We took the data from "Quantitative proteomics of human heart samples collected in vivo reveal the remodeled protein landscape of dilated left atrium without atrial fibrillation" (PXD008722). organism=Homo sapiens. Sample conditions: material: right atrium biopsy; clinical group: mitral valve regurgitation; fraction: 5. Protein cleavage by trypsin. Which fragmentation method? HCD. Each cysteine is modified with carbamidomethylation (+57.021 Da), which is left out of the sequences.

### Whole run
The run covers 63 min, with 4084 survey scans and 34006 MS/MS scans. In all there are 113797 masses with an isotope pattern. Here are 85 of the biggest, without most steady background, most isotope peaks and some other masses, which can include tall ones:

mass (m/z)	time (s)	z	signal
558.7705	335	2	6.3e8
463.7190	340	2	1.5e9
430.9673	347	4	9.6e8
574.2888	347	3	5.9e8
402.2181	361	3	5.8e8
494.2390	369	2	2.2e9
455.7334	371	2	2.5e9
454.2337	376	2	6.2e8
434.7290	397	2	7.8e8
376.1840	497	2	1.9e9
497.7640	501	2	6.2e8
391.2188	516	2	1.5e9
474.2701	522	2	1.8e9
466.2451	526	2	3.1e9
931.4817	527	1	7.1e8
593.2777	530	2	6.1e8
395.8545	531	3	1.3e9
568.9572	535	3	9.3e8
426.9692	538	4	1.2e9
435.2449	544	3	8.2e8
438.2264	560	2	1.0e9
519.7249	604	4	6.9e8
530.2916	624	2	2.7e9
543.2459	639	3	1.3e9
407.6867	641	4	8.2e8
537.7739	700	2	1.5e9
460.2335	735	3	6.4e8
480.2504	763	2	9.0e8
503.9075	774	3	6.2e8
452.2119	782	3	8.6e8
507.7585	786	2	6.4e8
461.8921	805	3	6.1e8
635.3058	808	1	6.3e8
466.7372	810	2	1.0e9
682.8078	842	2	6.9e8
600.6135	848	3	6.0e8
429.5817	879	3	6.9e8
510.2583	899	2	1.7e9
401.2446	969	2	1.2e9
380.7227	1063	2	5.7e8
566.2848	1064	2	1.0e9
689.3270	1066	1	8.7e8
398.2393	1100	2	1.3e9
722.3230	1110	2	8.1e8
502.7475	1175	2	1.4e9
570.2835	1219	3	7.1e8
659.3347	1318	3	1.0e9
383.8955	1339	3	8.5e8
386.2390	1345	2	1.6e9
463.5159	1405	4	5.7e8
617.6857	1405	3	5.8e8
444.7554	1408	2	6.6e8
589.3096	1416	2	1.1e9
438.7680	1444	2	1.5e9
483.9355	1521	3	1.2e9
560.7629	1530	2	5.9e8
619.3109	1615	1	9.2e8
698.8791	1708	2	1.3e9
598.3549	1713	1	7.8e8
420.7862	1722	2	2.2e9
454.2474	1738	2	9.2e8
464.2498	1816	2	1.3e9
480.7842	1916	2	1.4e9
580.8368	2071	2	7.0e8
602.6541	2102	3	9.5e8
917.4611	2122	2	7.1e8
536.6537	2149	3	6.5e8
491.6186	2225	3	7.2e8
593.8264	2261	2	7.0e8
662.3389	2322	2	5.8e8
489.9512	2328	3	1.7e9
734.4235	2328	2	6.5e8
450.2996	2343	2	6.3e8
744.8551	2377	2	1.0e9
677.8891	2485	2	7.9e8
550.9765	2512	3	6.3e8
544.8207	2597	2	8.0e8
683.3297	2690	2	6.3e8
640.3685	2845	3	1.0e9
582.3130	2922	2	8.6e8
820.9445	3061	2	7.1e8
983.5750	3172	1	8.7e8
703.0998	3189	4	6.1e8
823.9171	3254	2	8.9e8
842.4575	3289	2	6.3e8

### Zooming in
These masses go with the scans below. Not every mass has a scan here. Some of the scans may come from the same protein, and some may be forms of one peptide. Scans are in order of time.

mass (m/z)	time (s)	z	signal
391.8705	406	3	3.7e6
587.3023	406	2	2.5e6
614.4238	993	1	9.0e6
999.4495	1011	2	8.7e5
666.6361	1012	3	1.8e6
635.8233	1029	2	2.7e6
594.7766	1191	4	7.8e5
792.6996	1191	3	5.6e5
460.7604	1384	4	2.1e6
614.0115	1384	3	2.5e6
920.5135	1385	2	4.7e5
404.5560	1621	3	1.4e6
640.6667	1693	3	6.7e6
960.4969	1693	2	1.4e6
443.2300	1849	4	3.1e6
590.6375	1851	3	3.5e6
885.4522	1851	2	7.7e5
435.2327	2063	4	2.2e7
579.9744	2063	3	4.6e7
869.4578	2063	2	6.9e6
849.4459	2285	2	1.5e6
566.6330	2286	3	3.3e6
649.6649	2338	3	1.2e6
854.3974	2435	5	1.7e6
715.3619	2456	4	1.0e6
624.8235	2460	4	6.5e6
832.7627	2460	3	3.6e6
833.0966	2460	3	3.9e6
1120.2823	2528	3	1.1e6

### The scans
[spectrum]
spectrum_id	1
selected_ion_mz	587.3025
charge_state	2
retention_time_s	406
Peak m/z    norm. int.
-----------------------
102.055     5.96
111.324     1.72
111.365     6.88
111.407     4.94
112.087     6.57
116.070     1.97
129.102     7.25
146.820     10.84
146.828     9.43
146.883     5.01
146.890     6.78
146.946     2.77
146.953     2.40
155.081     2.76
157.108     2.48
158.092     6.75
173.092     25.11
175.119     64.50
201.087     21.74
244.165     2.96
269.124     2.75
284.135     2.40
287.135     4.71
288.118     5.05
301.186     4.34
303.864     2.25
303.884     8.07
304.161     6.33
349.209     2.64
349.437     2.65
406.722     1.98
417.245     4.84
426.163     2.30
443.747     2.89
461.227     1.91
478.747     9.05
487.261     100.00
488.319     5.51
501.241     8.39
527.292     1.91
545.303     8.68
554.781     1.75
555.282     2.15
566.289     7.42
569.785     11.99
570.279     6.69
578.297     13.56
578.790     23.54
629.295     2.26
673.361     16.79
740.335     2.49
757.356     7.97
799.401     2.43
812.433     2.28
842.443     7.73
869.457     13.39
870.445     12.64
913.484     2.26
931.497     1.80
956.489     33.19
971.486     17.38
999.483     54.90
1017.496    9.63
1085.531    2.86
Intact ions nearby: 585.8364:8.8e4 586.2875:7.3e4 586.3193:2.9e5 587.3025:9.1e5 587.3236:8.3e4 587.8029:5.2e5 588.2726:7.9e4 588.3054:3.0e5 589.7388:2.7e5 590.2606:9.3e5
Putative peptide: AESGRQQLER [very high, 99%]
Marked peaks:
- immonium E, 102.055
- immonium R-NH3, 112.087
- y1-H2O, 157.108
- y1-NH3, 158.092
- a2, 173.092
- y1, 175.119
- b2, 201.087
- y2-NH3, 287.135
- b3, 288.118
- y2, 304.161
- y6-NH3++, 406.722
- y3, 417.245
- y7++, 443.747
- y8-NH3++, 478.747
- y8++, 487.261
- b5, 501.241
- y4-H2O, 527.292
- y4, 545.303
- precursor-H2O++, 578.297
- precursor-NH3++, 578.790
- b6, 629.295
- y5, 673.361
- b7-NH3, 740.335
- b7, 757.356
- y6-NH3, 812.433
- a8, 842.443
- y7-NH3, 869.457
- b8, 870.445
- y8-NH3, 956.489
- a9, 971.486
- b9, 999.483
- y9-NH3, 1085.531

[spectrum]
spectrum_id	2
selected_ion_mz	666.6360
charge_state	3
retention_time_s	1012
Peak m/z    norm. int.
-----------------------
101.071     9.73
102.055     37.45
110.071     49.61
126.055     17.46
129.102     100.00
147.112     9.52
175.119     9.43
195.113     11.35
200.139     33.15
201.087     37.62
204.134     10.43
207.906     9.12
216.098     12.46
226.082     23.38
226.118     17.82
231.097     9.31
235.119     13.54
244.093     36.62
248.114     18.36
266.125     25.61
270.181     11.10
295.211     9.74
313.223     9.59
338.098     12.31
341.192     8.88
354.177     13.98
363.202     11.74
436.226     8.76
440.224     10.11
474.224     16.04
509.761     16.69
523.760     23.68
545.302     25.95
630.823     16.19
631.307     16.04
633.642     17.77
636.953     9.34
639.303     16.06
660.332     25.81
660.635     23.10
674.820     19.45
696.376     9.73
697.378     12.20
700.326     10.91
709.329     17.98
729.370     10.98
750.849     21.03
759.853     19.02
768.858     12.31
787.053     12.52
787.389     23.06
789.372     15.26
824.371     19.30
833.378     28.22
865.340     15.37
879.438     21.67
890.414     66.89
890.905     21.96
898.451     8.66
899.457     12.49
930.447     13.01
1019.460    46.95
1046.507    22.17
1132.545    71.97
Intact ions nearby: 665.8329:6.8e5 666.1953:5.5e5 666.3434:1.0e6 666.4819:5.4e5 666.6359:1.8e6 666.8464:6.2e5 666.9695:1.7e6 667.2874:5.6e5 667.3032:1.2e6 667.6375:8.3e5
Putative peptide: MTRKPDSMVTNSSTENEA [high, 90%]
Marked peaks:
- immonium E, 102.055
- y2-H2O, 201.087
- b8++, 474.224
- b9++, 523.760
- b11++, 631.307
- precursor-H2O+++, 660.635
- b12++, 674.820
- b13-H2O++, 709.329
- b6, 729.370
- b14-H2O++, 759.853
- b14++, 768.858
- b15-H2O++, 824.371
- b15++, 833.378
- b9, 1046.507

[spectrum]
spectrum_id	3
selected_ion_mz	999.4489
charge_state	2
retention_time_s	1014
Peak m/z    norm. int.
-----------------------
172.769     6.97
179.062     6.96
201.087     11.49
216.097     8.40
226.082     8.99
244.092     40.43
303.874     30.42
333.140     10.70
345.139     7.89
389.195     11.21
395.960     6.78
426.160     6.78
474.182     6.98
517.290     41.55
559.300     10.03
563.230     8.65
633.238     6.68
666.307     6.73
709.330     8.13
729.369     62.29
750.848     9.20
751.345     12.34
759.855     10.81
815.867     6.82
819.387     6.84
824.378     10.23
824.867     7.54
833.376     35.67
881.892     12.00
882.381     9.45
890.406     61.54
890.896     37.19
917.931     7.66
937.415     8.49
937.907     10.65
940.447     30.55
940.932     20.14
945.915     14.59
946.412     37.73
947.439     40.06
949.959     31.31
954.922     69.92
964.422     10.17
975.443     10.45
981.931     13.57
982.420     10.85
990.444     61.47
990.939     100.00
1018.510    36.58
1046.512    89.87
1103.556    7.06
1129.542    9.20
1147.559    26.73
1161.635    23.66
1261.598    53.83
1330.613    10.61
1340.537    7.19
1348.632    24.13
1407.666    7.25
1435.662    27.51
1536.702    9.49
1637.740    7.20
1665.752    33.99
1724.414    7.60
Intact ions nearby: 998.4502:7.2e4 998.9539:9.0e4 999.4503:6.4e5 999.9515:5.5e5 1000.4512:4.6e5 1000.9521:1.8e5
Same neutral mass as scan 2, at another charge and at about the same time. Shared peaks include scan 2's b6, b9 and b15++.
Putative peptide: MTRKPDSMVTNSSTENEA [very high, 99%]
Marked peaks:
- y2-H2O, 201.087
- internal-TN, 216.097
- internal-EN-H2O, 226.082
- internal-EN, 244.092
- y3, 333.140
- internal-TEN, 345.139
- b3, 389.195
- internal-TENE, 474.182
- b4, 517.290
- y5, 563.230
- y6-NH3, 633.238
- b12-NH3++, 666.307
- b13-H2O++, 709.330
- b6, 729.369
- b14-H2O++, 759.855
- b15-H2O++, 824.378
- b15-NH3++, 824.867
- b15++, 833.376
- b16-NH3++, 881.892
- b16++, 890.406
- b17-H2O++, 945.915
- b17-NH3++, 946.412
- b8, 947.439
- b17++, 954.922
- precursor-H2O++, 990.444
- precursor-NH3++, 990.939
- a9, 1018.510
- b9, 1046.512
- b10-H2O, 1129.542
- b10, 1147.559
- b11, 1261.598
- b12-H2O, 1330.613
- b12, 1348.632
- a13, 1407.666
- b13, 1435.662
- b14, 1536.702
- b15, 1665.752

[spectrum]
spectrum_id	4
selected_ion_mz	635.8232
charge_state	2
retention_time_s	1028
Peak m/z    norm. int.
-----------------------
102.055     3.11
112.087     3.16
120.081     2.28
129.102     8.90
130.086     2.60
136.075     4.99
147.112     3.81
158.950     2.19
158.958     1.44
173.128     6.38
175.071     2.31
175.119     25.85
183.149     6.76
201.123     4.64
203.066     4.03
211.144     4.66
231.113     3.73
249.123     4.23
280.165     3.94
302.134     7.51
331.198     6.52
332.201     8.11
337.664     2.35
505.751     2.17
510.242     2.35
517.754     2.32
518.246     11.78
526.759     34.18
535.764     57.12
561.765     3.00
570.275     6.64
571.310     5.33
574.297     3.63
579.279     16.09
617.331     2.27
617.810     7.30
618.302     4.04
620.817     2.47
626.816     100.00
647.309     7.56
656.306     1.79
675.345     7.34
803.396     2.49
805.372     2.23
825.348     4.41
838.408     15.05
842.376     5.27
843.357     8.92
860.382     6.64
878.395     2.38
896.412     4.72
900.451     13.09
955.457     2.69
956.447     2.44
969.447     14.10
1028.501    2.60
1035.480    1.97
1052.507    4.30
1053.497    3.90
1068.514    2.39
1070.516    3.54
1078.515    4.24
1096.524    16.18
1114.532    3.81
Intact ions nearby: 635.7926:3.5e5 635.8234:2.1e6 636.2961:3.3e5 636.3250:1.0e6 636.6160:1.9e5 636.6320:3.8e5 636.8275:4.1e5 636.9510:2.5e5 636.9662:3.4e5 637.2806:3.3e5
Putative peptide: no reliable match

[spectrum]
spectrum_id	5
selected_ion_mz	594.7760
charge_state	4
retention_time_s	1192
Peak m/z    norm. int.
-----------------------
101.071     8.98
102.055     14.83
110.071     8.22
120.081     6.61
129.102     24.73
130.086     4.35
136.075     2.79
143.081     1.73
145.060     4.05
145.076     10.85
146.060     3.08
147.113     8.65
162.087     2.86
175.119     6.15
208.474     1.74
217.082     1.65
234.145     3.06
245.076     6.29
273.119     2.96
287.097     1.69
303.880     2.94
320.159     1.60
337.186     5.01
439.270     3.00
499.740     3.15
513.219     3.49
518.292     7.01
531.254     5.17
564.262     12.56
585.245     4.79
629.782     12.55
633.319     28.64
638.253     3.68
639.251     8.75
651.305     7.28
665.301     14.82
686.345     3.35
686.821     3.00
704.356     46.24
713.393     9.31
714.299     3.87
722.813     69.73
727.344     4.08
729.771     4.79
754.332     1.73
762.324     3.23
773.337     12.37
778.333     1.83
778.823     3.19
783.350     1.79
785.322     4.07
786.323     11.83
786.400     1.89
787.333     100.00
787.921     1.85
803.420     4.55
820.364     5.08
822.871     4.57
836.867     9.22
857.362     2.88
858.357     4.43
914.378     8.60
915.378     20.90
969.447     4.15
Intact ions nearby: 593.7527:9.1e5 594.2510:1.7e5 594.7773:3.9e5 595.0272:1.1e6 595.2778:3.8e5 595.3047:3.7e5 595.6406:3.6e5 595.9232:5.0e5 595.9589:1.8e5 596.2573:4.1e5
Putative peptide: RQAQQDRDEMADEVAN[+0.9840]GNLSK [very high, 98%]
Marked peaks:
- immonium Q, 101.071
- immonium E, 102.055
- y1-H2O, 129.102
- y1-NH3, 130.086
- y1, 147.113
- internal-DE-CO, 217.082
- y2, 234.145
- internal-DE, 245.076
- internal-N[+0.9840]GN, 287.097
- b8++, 499.740
- y5, 518.292
- b9++, 564.262
- b10++, 629.782
- y6, 633.319
- b11++, 665.301
- y7-H2O, 686.345
- y7, 704.356
- b12-NH3++, 714.299
- b12++, 722.813
- b6, 727.344
- b13-H2O++, 778.333
- b13-NH3++, 778.823
- y8-NH3, 786.400
- b13++, 787.333
- y8, 803.420
- b14++, 836.867

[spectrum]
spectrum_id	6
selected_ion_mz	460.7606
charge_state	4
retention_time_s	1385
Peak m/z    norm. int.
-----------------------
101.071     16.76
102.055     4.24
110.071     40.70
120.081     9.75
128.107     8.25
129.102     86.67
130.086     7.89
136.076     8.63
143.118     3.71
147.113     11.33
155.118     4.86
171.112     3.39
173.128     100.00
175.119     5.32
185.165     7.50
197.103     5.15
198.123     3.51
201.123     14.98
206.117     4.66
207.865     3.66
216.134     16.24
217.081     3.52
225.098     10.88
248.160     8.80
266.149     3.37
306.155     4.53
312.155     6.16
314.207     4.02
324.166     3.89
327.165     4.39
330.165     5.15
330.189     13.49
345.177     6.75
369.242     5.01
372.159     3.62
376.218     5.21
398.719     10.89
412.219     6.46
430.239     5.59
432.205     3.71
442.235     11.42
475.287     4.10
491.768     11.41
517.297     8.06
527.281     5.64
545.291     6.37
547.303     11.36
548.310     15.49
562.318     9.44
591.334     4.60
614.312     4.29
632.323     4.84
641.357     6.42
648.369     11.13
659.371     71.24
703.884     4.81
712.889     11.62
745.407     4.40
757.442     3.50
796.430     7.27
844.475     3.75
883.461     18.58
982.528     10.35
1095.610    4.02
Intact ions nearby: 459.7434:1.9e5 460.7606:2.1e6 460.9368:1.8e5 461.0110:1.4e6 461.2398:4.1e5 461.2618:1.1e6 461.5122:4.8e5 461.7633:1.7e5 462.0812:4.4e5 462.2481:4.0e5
Putative peptide: TVSKESLLVSHPSVQTK [very high, 99%]
Marked peaks:
- immonium Q, 101.071
- immonium E, 102.055
- immonium H, 110.071
- y1-H2O, 129.102
- y1-NH3, 130.086
- y1, 147.113
- a2, 173.128
- internal-SH-CO, 197.103
- internal-SK-H2O, 198.123
- b2, 201.123
- internal-SK, 216.134
- internal-ES, 217.081
- internal-SH, 225.098
- y2, 248.160
- y7+++, 266.149
- internal-VSH-H2O, 306.155
- internal-ESL-H2O, 312.155
- internal-SLL, 314.207
- internal-VSH, 324.166
- internal-SKE-H2O, 327.165
- internal-ESL, 330.165
- y6++, 330.189
- internal-SKE, 345.177
- y3, 376.218
- y7++, 398.719
- internal-PSVQ, 412.219
- internal-SKES, 432.205
- y8++, 442.235
- y4, 475.287
- y9++, 491.768
- a5, 517.297
- b5-H2O, 527.281
- b5, 545.291
- y15+++, 547.303
- y10++, 548.310
- y5, 562.318
- b11++, 591.334
- b6-H2O, 614.312
- b6, 632.323
- y6-H2O, 641.357
- y12++, 648.369
- y6, 659.371
- y13-H2O++, 703.884
- y13++, 712.889
- b7, 745.407
- y7, 796.430
- y8, 883.461
- y9, 982.528
- y10, 1095.610

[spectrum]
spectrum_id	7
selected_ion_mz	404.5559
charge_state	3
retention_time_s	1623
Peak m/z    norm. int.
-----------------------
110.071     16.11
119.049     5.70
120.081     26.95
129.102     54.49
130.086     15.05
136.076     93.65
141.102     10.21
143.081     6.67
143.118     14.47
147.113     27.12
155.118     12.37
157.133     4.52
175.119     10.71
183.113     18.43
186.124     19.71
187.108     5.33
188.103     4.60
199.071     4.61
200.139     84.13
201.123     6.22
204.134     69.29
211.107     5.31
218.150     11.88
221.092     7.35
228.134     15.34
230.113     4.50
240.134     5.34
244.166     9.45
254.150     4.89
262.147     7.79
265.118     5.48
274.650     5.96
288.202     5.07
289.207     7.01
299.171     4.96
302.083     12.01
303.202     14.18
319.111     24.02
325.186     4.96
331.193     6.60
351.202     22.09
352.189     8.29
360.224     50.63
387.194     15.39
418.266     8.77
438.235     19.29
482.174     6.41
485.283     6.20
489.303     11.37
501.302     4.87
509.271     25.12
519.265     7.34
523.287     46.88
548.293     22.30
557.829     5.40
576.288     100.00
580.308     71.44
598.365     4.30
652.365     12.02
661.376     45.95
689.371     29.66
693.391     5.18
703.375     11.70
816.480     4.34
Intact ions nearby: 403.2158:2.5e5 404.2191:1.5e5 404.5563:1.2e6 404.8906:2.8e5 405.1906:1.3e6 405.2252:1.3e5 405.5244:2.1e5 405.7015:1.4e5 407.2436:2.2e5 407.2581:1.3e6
Putative peptide: TRGFGGIYGVGK [very high, 99%]
Marked peaks:
- immonium F, 120.081
- y1-H2O, 129.102
- y1-NH3, 130.086
- immonium Y, 136.076
- y1, 147.113
- y2-H2O, 186.124
- y2-NH3, 187.108
- y2, 204.134
- internal-YG, 221.092
- internal-GGI, 228.134
- y5++, 262.147
- y3, 303.202
- y4, 360.224
- b5, 519.265
- y5, 523.287
- a6, 548.293
- b6, 576.288
- a7, 661.376
- b7, 689.371
- y7, 693.391

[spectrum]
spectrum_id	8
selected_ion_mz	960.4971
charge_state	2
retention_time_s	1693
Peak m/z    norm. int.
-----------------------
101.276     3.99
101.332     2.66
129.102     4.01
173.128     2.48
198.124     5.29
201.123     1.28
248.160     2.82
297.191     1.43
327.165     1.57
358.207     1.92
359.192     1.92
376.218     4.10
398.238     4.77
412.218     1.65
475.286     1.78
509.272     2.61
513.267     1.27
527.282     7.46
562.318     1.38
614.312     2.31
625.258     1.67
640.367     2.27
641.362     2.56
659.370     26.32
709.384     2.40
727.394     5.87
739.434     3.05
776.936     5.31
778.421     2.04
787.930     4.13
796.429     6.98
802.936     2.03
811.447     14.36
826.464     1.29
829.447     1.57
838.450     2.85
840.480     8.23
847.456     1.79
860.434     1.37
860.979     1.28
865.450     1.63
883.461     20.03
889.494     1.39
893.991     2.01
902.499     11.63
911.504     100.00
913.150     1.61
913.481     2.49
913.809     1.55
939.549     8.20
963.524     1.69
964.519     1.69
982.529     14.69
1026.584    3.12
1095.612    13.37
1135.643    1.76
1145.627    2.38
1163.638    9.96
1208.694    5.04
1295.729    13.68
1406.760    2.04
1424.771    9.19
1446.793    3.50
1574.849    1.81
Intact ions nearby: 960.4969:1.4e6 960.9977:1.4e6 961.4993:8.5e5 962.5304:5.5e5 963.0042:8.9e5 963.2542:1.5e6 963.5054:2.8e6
Compared with scan 6, this peptide measures about 79.97 Da heavier. The peaks in common include scan 6's y3, y4, y5, y6, y7, y8, y9 and y10. Shifted by that mass: that scan's b5 to 625.258.
Putative peptide: TVS[+79.9663]KESLLVSHPSVQTK [very high, 99%]
Marked peaks:
- y1-H2O, 129.102
- a2, 173.128
- b2, 201.123
- y2, 248.160
- y3-H2O, 358.207
- y3-NH3, 359.192
- y3, 376.218
- b4-H3PO4, 398.238
- internal-PSVQ, 412.218
- y4, 475.286
- internal-PSVQT, 513.267
- b5-H3PO4, 527.282
- y5, 562.318
- b6-H3PO4, 614.312
- b5, 625.258
- y6-H2O, 641.362
- y6, 659.370
- b7-H3PO4, 727.394
- y14++, 776.936
- y7-H2O, 778.421
- b15-H3PO4++, 787.930
- y7, 796.429
- y15-H3PO4++, 811.447
- b16-H3PO4++, 838.450
- b8-H3PO4, 840.480
- y15++, 860.434
- y16-H3PO4++, 860.979
- y8-H2O, 865.450
- y8, 883.461
- precursor-H3PO4++, 911.504
- b9-H3PO4, 939.549
- y9-H2O, 964.519
- y9, 982.529
- b10-H3PO4, 1026.584
- y10, 1095.612
- b11-H3PO4, 1163.638
- y11, 1208.694
- y12, 1295.729
- y13-H2O, 1406.760
- y13, 1424.771
- b14-H3PO4, 1446.793
- b15-H3PO4, 1574.849

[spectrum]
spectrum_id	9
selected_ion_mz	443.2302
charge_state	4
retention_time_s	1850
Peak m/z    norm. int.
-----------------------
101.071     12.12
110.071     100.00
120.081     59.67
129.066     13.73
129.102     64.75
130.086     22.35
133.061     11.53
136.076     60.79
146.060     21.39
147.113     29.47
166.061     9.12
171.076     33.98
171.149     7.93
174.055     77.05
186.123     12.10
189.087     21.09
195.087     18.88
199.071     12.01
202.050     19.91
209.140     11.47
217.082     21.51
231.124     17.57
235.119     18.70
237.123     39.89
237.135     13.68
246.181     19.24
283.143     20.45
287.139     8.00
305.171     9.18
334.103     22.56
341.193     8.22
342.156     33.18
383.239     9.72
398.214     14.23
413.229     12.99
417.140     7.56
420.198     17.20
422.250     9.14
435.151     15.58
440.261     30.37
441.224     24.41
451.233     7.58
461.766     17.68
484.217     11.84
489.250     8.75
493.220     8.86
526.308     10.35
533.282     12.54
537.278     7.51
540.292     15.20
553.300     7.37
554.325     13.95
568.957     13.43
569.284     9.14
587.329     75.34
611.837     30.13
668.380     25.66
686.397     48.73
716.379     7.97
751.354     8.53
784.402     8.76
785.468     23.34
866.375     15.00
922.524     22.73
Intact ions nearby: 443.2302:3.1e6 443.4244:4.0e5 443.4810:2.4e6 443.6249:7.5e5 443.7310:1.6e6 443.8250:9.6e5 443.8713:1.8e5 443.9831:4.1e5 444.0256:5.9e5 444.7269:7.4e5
Putative peptide: TDW[+31.9898]LDGKHVVFGHVK [high, 90%]
Marked peaks:
- immonium H, 110.071
- immonium F, 120.081
- y1-H2O, 129.102
- y1-NH3, 130.086
- y1, 147.113
- internal-GK, 186.123
- a2, 189.087
- internal-GH, 195.087
- b2-H2O, 199.071
- internal-HV-CO, 209.140
- b2, 217.082
- internal-HV, 237.135
- y2, 246.181
- internal-DW[+31.9898], 334.103
- internal-FGH, 342.156
- y3, 383.239
- b3-H2O, 417.140
- y4-H2O, 422.250
- b3, 435.151
- y4, 440.261
- internal-VFGH, 441.224
- y8++, 461.766
- b8-H2O++, 484.217
- b8++, 493.220
- y10++, 554.325
- y5, 587.329
- y11++, 611.837
- y12++, 668.380
- y6, 686.397
- y7, 785.468
- y8, 922.524

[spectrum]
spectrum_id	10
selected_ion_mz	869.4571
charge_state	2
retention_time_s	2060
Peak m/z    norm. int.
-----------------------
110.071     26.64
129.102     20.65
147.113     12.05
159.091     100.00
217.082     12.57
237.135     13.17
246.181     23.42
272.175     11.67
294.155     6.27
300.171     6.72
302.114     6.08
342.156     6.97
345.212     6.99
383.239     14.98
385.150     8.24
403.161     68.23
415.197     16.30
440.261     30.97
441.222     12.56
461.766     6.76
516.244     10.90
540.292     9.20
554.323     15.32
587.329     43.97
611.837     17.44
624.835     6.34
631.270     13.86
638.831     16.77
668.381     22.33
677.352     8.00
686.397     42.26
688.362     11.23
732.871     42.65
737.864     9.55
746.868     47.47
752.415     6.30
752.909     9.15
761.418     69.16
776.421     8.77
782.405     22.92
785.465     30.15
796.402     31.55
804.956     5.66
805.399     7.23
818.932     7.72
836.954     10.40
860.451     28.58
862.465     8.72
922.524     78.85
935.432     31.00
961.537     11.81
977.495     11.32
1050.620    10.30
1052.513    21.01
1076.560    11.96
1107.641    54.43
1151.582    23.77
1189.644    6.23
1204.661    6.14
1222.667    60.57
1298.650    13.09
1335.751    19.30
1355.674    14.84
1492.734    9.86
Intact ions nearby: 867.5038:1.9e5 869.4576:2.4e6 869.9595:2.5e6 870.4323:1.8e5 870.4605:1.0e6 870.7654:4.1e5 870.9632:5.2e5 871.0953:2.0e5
Compared with scan 9, the neutral mass is about 31.99 Da lighter. Recurring here: scan 9's y5, y6, y7, y8, y8++, y10++, y11++ and y12++. Shifted by that mass: that scan's b3 to 403.161.
Putative peptide: TDWLDGKHVVFGHVK [very high, 99%]
Marked peaks:
- immonium H, 110.071
- y1-H2O, 129.102
- y1, 147.113
- immonium W, 159.091
- b2, 217.082
- internal-HV, 237.135
- y2, 246.181
- internal-WL-CO, 272.175
- internal-GHV, 294.155
- internal-WL, 300.171
- internal-DW, 302.114
- internal-FGH, 342.156
- y3, 383.239
- b3-H2O, 385.150
- b3, 403.161
- internal-DWL, 415.197
- y4, 440.261
- internal-VFGH, 441.222
- y8++, 461.766
- b4, 516.244
- y10++, 554.323
- y5, 587.329
- y11++, 611.837
- b5, 631.270
- y12++, 668.381
- y6, 686.397
- b13-H2O++, 737.864
- b13++, 746.868
- y13-H2O++, 752.415
- y13-NH3++, 752.909
- y13++, 761.418
- y7, 785.465
- b14++, 796.402
- y14++, 818.932
- precursor-H2O++, 860.451
- y8, 922.524
- b8-H2O, 935.432
- y9, 1050.620
- b9, 1052.513
- y10, 1107.641
- b10, 1151.582
- y11-H2O, 1204.661
- y11, 1222.667
- b11, 1298.650
- y12, 1335.751
- b12, 1355.674
- b13, 1492.734

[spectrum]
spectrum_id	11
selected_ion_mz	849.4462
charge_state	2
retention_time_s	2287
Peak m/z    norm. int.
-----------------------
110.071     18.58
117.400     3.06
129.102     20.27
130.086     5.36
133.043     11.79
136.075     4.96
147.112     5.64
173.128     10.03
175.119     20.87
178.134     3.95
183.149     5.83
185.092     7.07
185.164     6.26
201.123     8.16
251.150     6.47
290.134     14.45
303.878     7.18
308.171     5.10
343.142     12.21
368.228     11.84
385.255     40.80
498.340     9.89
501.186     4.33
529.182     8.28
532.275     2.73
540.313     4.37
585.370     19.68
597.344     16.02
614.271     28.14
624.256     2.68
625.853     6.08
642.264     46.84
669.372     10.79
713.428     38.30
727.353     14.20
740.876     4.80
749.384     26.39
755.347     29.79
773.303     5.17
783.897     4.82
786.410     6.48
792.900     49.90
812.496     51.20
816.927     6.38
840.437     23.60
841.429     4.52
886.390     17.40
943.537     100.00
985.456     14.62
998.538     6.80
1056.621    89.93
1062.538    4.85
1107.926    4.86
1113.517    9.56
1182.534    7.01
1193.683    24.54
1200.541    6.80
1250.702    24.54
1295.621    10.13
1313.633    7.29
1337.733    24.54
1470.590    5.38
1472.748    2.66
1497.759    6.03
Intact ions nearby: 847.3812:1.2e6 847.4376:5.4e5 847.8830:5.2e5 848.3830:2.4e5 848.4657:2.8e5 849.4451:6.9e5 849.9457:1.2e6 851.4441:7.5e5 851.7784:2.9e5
Putative peptide: ISCSGHLMVQSLPIR [very high, 99%]
Marked peaks:
- immonium H, 110.071
- immonium C(cam), 133.043
- a2, 173.128
- y1, 175.119
- b2, 201.123
- internal-HL, 251.150
- internal-GHL, 308.171
- b3-H2O, 343.142
- y3-NH3, 368.228
- y3, 385.255
- y4, 498.340
- y5, 585.370
- y10++, 597.344
- a6, 614.271
- b6-H2O, 624.256
- y11++, 625.853
- b6, 642.264
- y12++, 669.372
- y6, 713.428
- a7, 727.353
- y13-NH3++, 740.876
- y13++, 749.384
- b7, 755.347
- y14-H2O++, 783.897
- y14++, 792.900
- y7, 812.496
- precursor-H2O++, 840.437
- b8, 886.390
- y8, 943.537
- b9, 985.456
- y9, 1056.621
- b10, 1113.517
- b11-H2O, 1182.534
- y10, 1193.683
- b11, 1200.541
- y11, 1250.702
- b12-H2O, 1295.621
- b12, 1313.633
- y12, 1337.733
- y13, 1497.759

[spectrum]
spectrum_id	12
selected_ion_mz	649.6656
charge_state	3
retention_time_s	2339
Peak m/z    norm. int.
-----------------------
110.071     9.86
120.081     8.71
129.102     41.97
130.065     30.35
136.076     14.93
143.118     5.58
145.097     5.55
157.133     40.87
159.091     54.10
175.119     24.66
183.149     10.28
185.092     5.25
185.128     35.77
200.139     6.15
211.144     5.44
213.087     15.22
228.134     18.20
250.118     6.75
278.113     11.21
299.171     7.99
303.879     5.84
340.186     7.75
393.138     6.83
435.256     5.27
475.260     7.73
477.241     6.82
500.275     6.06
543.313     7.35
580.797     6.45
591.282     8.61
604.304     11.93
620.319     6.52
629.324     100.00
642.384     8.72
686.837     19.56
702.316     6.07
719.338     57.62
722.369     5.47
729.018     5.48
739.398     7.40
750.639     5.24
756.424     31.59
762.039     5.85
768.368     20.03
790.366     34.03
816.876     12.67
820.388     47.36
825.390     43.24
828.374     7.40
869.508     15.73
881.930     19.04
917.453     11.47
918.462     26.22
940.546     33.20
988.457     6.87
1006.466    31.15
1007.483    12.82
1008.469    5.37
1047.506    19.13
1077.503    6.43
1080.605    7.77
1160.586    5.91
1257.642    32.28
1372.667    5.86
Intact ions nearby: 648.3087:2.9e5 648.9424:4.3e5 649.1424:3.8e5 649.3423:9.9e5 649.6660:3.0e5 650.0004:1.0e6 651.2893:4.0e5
Putative peptide: LAINYDPLEKADETQAR [very high, 99%]
Marked peaks:
- immonium Y, 136.076
- a2, 157.133
- y1, 175.119
- internal-PL-CO, 183.149
- internal-DP-CO, 185.092
- b2, 185.128
- internal-KA, 200.139
- internal-PL, 211.144
- internal-DP, 213.087
- internal-IN, 228.134
- internal-NY-CO, 250.118
- internal-NY, 278.113
- internal-AIN, 299.171
- internal-PLE, 340.186
- internal-NYD, 393.138
- y4, 475.260
- y10++, 580.797
- y5, 604.304
- y11-H2O++, 620.319
- y11++, 629.324
- y12++, 686.837
- y13++, 768.368
- y7, 790.366
- y14-NH3++, 816.876
- y14++, 825.390
- y15++, 881.930
- y16++, 917.453
- y8, 918.462
- y9, 1047.506
- y10, 1160.586
- y11, 1257.642
- y12, 1372.667

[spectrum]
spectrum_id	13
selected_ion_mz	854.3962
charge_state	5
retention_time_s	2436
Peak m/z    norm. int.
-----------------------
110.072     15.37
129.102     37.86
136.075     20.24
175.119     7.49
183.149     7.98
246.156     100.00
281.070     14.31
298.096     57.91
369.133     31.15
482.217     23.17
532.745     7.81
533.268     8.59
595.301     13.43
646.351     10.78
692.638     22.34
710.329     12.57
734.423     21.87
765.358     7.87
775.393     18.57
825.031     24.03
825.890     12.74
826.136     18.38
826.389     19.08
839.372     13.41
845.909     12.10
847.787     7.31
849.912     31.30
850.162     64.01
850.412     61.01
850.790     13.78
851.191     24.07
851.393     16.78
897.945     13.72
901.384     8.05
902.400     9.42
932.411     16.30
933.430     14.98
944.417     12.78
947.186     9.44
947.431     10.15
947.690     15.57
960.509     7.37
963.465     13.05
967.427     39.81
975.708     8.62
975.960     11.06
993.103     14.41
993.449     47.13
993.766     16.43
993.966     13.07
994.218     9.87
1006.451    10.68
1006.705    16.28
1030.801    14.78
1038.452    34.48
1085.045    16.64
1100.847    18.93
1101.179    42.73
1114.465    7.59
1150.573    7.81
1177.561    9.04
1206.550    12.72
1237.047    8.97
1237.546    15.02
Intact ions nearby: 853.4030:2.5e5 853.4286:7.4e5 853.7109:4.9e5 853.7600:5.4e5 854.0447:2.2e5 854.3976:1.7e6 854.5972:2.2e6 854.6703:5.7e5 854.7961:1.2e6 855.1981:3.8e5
Putative peptide: CHAIIDEQPLIFKNDPYHPDHFNCANCGKELTADAR as its M+1 isotope [very high, 98%]
Marked peaks:
- immonium H, 110.072
- immonium Y, 136.075
- y1, 175.119
- y2, 246.156
- b2, 298.096
- b3, 369.133
- b4, 482.217
- b9++, 532.745
- y5, 533.268
- b5, 595.301
- y6, 646.351
- y18+++, 692.638
- b6, 710.329
- y7, 775.393
- y21+++, 825.031
- b7, 839.372
- precursor-NH3^5, 850.790
- b15++, 897.945
- y23+++, 901.384
- y16++, 932.411
- y9, 960.509
- b8, 967.427
- y25+++, 993.103
- y26+++, 1030.801
- y18++, 1038.452
- y28+++, 1100.847
- y28+++ isotope, 1101.179
- b10, 1177.561
- y21++, 1237.047
- y21++ isotope, 1237.546

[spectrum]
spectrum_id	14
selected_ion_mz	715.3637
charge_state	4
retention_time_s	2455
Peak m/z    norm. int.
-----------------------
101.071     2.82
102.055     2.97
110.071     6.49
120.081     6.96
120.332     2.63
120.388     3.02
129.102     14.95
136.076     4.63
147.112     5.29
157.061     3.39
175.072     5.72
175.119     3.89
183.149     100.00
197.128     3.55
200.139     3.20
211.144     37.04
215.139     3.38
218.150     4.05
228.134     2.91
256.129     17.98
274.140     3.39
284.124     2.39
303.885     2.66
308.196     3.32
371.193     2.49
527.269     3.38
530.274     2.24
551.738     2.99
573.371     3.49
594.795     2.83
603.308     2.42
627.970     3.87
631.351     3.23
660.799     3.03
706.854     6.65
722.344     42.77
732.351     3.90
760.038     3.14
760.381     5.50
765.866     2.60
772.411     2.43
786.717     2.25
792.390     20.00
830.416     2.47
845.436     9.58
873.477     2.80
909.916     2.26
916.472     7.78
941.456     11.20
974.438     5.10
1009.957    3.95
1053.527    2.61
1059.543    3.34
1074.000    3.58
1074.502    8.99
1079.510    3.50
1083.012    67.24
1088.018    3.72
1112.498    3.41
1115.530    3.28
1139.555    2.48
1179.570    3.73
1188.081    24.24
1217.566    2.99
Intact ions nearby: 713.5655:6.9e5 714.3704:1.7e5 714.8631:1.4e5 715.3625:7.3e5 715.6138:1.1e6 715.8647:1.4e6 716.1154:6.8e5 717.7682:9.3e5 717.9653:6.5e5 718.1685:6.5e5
Putative peptide: SSVPIPIPADTRDNEVNHALEQQEAK [very high, 99%]
Marked peaks:
- immonium Q, 101.071
- immonium E, 102.055
- immonium H, 110.071
- y1-H2O, 129.102
- y1, 147.112
- b2-H2O, 157.061
- b2, 175.072
- internal-PI-CO, 183.149
- internal-VP, 197.128
- y2-H2O, 200.139
- internal-PI, 211.144
- y2, 218.150
- b3-H2O, 256.129
- b3, 274.140
- internal-PAD, 284.124
- internal-PIP, 308.196
- b4, 371.193
- y9++, 527.269
- y5, 603.308
- y16+++, 627.970
- y19+++, 722.344
- y6, 732.351
- y20+++, 760.038
- y21+++, 792.390
- y7, 845.436
- y8, 916.472
- y16++, 941.456
- y9, 1053.527
- y19-H2O++, 1074.000
- y19-NH3++, 1074.502
- y19++, 1083.012
- y20++, 1139.555
- y21-NH3++, 1179.570
- y21++, 1188.081

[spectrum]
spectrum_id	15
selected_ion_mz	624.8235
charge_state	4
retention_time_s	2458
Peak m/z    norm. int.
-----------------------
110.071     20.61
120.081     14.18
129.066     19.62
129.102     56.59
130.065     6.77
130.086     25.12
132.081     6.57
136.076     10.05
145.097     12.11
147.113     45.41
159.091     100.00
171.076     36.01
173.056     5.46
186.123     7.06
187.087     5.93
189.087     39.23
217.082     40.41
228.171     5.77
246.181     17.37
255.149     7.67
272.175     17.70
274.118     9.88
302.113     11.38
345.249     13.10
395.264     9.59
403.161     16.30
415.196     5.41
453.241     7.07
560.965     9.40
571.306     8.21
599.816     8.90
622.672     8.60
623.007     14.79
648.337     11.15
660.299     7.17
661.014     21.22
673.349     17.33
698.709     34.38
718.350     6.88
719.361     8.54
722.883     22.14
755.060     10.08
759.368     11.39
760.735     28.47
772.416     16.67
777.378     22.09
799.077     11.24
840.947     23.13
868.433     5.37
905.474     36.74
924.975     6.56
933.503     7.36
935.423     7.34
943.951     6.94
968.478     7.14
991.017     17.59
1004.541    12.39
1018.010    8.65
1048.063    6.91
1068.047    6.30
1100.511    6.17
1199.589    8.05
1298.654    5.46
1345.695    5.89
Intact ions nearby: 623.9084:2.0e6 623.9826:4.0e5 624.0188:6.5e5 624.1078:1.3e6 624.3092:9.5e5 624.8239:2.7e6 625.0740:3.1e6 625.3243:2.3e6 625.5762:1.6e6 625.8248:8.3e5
Against scan 10, this peptide measures about 758.37 Da heavier. Shared peaks include that scan's b2, b3, b11, y1 and y2. Shifted by that mass, divided by the ion's charge: scan 10's y5 to 1345.695 (y12 here), y8++ to 840.947 (y15++ here), y10++ to 933.503 (y17++ here), y11++ to 991.017 (y18++ here).
Putative peptide: TDWLDGKHVVFGHVKEGMDVVK [very high, 99%]
Marked peaks:
- immonium H, 110.071
- immonium F, 120.081
- y1-H2O, 129.102
- y1-NH3, 130.086
- y1, 147.113
- immonium W, 159.091
- internal-DG, 173.056
- internal-GK, 186.123
- a2, 189.087
- b2, 217.082
- y2-H2O, 228.171
- y2, 246.181
- internal-DW-CO, 274.118
- internal-DW, 302.113
- y3, 345.249
- b3, 403.161
- internal-DWL, 415.196
- y8++, 453.241
- y15+++, 560.965
- y10++, 571.306
- y11++, 599.816
- y17+++, 622.672
- y17+++ isotope, 623.007
- y6, 648.337
- y18+++, 661.014
- y12++, 673.349
- y19+++, 698.709
- y13++, 722.883
- y7-H2O, 759.368
- y20+++, 760.735
- y14++, 772.416
- y7, 777.378
- y21+++, 799.077
- y15++, 840.947
- y8, 905.474
- b16++, 924.975
- y17++, 933.503
- y18++, 991.017
- y9, 1004.541
- b11, 1298.654
- y12, 1345.695

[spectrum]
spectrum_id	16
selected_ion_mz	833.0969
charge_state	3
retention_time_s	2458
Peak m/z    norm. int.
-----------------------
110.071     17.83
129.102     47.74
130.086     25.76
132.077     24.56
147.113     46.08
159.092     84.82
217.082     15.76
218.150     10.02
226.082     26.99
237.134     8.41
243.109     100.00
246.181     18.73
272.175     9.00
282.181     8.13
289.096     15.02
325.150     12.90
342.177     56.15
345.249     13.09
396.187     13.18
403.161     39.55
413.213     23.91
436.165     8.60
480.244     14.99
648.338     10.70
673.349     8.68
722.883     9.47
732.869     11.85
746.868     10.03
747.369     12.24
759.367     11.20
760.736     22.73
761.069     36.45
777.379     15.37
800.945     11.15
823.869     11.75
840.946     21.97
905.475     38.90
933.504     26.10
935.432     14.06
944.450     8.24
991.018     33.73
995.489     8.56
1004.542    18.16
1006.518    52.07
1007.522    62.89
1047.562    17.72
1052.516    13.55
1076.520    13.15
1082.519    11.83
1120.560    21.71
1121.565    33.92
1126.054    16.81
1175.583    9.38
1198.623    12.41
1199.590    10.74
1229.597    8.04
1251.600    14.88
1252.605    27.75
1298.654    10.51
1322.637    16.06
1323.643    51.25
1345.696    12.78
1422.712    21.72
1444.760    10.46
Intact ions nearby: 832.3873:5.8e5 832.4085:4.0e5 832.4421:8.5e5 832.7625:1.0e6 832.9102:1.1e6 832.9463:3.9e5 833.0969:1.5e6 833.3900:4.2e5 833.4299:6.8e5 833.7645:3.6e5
Putative peptide: TDWLDGKHVVFGHVKEGMDVVK as its M+1 isotope [very high, 99%]
Marked peaks:
- immonium H, 110.071
- y1-H2O, 129.102
- y1-NH3, 130.086
- y1, 147.113
- immonium W, 159.092
- b2, 217.082
- internal-HV, 237.134
- y2, 246.181
- y3, 345.249
- b3, 403.161
- y6, 648.338
- y12++, 673.349
- y13++, 722.883
- b13++, 746.868
- b13++ isotope, 747.369
- y7-H2O, 759.367
- y20+++, 760.736
- y20+++ isotope, 761.069
- y7, 777.379
- y15++, 840.946
- y8, 905.475
- y17++, 933.504
- b8-H2O, 935.432
- y18++, 991.018
- y9, 1004.542
- y19++, 1047.562
- b9, 1052.516
- b19++, 1076.520
- b20++, 1126.054
- b21++, 1175.583
- y11, 1198.623
- b11, 1298.654
- y12, 1345.696
- y13, 1444.760

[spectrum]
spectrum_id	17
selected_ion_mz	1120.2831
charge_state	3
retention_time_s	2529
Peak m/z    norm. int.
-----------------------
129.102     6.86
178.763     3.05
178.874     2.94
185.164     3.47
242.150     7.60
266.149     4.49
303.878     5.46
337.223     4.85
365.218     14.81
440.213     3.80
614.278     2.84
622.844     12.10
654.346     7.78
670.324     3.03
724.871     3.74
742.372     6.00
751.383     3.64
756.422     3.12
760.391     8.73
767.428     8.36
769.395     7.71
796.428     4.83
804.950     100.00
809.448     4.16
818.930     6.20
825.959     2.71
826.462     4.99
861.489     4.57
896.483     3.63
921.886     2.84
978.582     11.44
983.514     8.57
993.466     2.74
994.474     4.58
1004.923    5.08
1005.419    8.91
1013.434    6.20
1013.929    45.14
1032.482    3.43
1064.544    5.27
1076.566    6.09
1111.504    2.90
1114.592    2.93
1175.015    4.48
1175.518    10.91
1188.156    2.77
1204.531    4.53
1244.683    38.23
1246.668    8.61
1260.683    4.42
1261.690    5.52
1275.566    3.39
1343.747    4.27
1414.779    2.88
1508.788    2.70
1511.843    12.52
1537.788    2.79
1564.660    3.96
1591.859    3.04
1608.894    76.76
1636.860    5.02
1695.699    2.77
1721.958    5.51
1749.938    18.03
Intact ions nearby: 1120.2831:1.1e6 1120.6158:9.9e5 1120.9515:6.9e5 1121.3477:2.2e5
Putative peptide: IQKPNEVSSPPTTSAVIPPAVPQAQHLVAQPR as its M+1 isotope [high, 90%]
Marked peaks:
- b2, 242.150
- internal-PPA, 266.149
- internal-PPAV, 365.218
- internal-PNEV, 440.213
- internal-PNEVSS, 614.278
- y11++, 622.844
- b14-H2O++, 724.871
- y14++, 756.422
- b15-H2O++, 760.391
- b15++, 769.395
- y15-NH3++, 796.428
- y15++, 804.950
- b7, 809.448
- b16++, 818.930
- y16++, 861.489
- b8, 896.483
- b9, 983.514
- y23++, 1188.156
- y11, 1244.683
- y12, 1343.747
- y13, 1414.779
- y14, 1511.843
- b15, 1537.788
- y15-NH3, 1591.859
- y15, 1608.894
- b16, 1636.860
- y16, 1721.958
- b17, 1749.938

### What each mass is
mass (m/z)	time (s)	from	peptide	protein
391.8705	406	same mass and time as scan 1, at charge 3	AESGRQQLER	MYH14
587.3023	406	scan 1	AESGRQQLER	MYH14
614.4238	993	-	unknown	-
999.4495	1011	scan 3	MTRKPDSMVTNSSTENEA	DYNC1LI2
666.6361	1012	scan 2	MTRKPDSMVTNSSTENEA	DYNC1LI2
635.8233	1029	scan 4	unknown	-
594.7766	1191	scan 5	RQAQQDRDEMADEVAN[+0.9840]GNLSK	MYH14
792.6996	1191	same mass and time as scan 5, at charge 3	RQAQQDRDEMADEVAN[+0.9840]GNLSK	MYH14
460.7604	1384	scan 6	TVSKESLLVSHPSVQTK	MYPN
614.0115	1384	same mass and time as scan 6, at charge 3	TVSKESLLVSHPSVQTK	MYPN
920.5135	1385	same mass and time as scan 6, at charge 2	TVSKESLLVSHPSVQTK	MYPN
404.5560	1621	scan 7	TRGFGGIYGVGK	NPEPL1
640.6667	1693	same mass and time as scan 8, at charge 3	TVS[+79.9663]KESLLVSHPSVQTK	MYPN
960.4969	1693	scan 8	TVS[+79.9663]KESLLVSHPSVQTK	MYPN
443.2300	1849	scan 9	TDW[+31.9898]LDGKHVVFGHVK	PPIF
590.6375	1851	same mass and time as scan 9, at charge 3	TDW[+31.9898]LDGKHVVFGHVK	PPIF
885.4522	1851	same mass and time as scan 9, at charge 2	TDW[+31.9898]LDGKHVVFGHVK	PPIF
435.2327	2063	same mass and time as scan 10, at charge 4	TDWLDGKHVVFGHVK	PPIF
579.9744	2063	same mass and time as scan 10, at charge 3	TDWLDGKHVVFGHVK	PPIF
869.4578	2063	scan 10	TDWLDGKHVVFGHVK	PPIF
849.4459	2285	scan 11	ISCSGHLMVQSLPIR	MYPN
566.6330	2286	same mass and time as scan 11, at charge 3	ISCSGHLMVQSLPIR	MYPN
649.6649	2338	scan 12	LAINYDPLEKADETQAR	MYPN
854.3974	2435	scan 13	CHAIIDEQPLIFKNDPYHPDHFNCANCGKELTADAR as its M+1 isotope	LIMS1
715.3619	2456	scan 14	SSVPIPIPADTRDNEVNHALEQQEAK	MYPN
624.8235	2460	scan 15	TDWLDGKHVVFGHVKEGMDVVK	PPIF
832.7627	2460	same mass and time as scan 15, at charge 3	TDWLDGKHVVFGHVKEGMDVVK	PPIF
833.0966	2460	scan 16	TDWLDGKHVVFGHVKEGMDVVK as its M+1 isotope	PPIF
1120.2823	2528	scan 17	IQKPNEVSSPPTTSAVIPPAVPQAQHLVAQPR as its M+1 isotope	MYPN

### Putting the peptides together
- Scans 1 and 5: 2 peptides of Myosin-14 (MYH14, Q7Z406). These scans cover residues 1721-1741 and 1800-1809 of its 1995 residues.
- Scans 6, 8, 11, 12, 14 and 17: 5 peptides of Myopalladin (MYPN, Q86TC9). These scans cover residues 81-97, 209-234, 378-409, 757-773 and 1028-1042 of its 1320 residues.
- Scans 9, 10, 15 and 16: 2 peptides of Peptidyl-prolyl cis-trans isomerase F, mitochondrial (PPIF, P30405). These scans cover residues 161-182 of its 207 residues.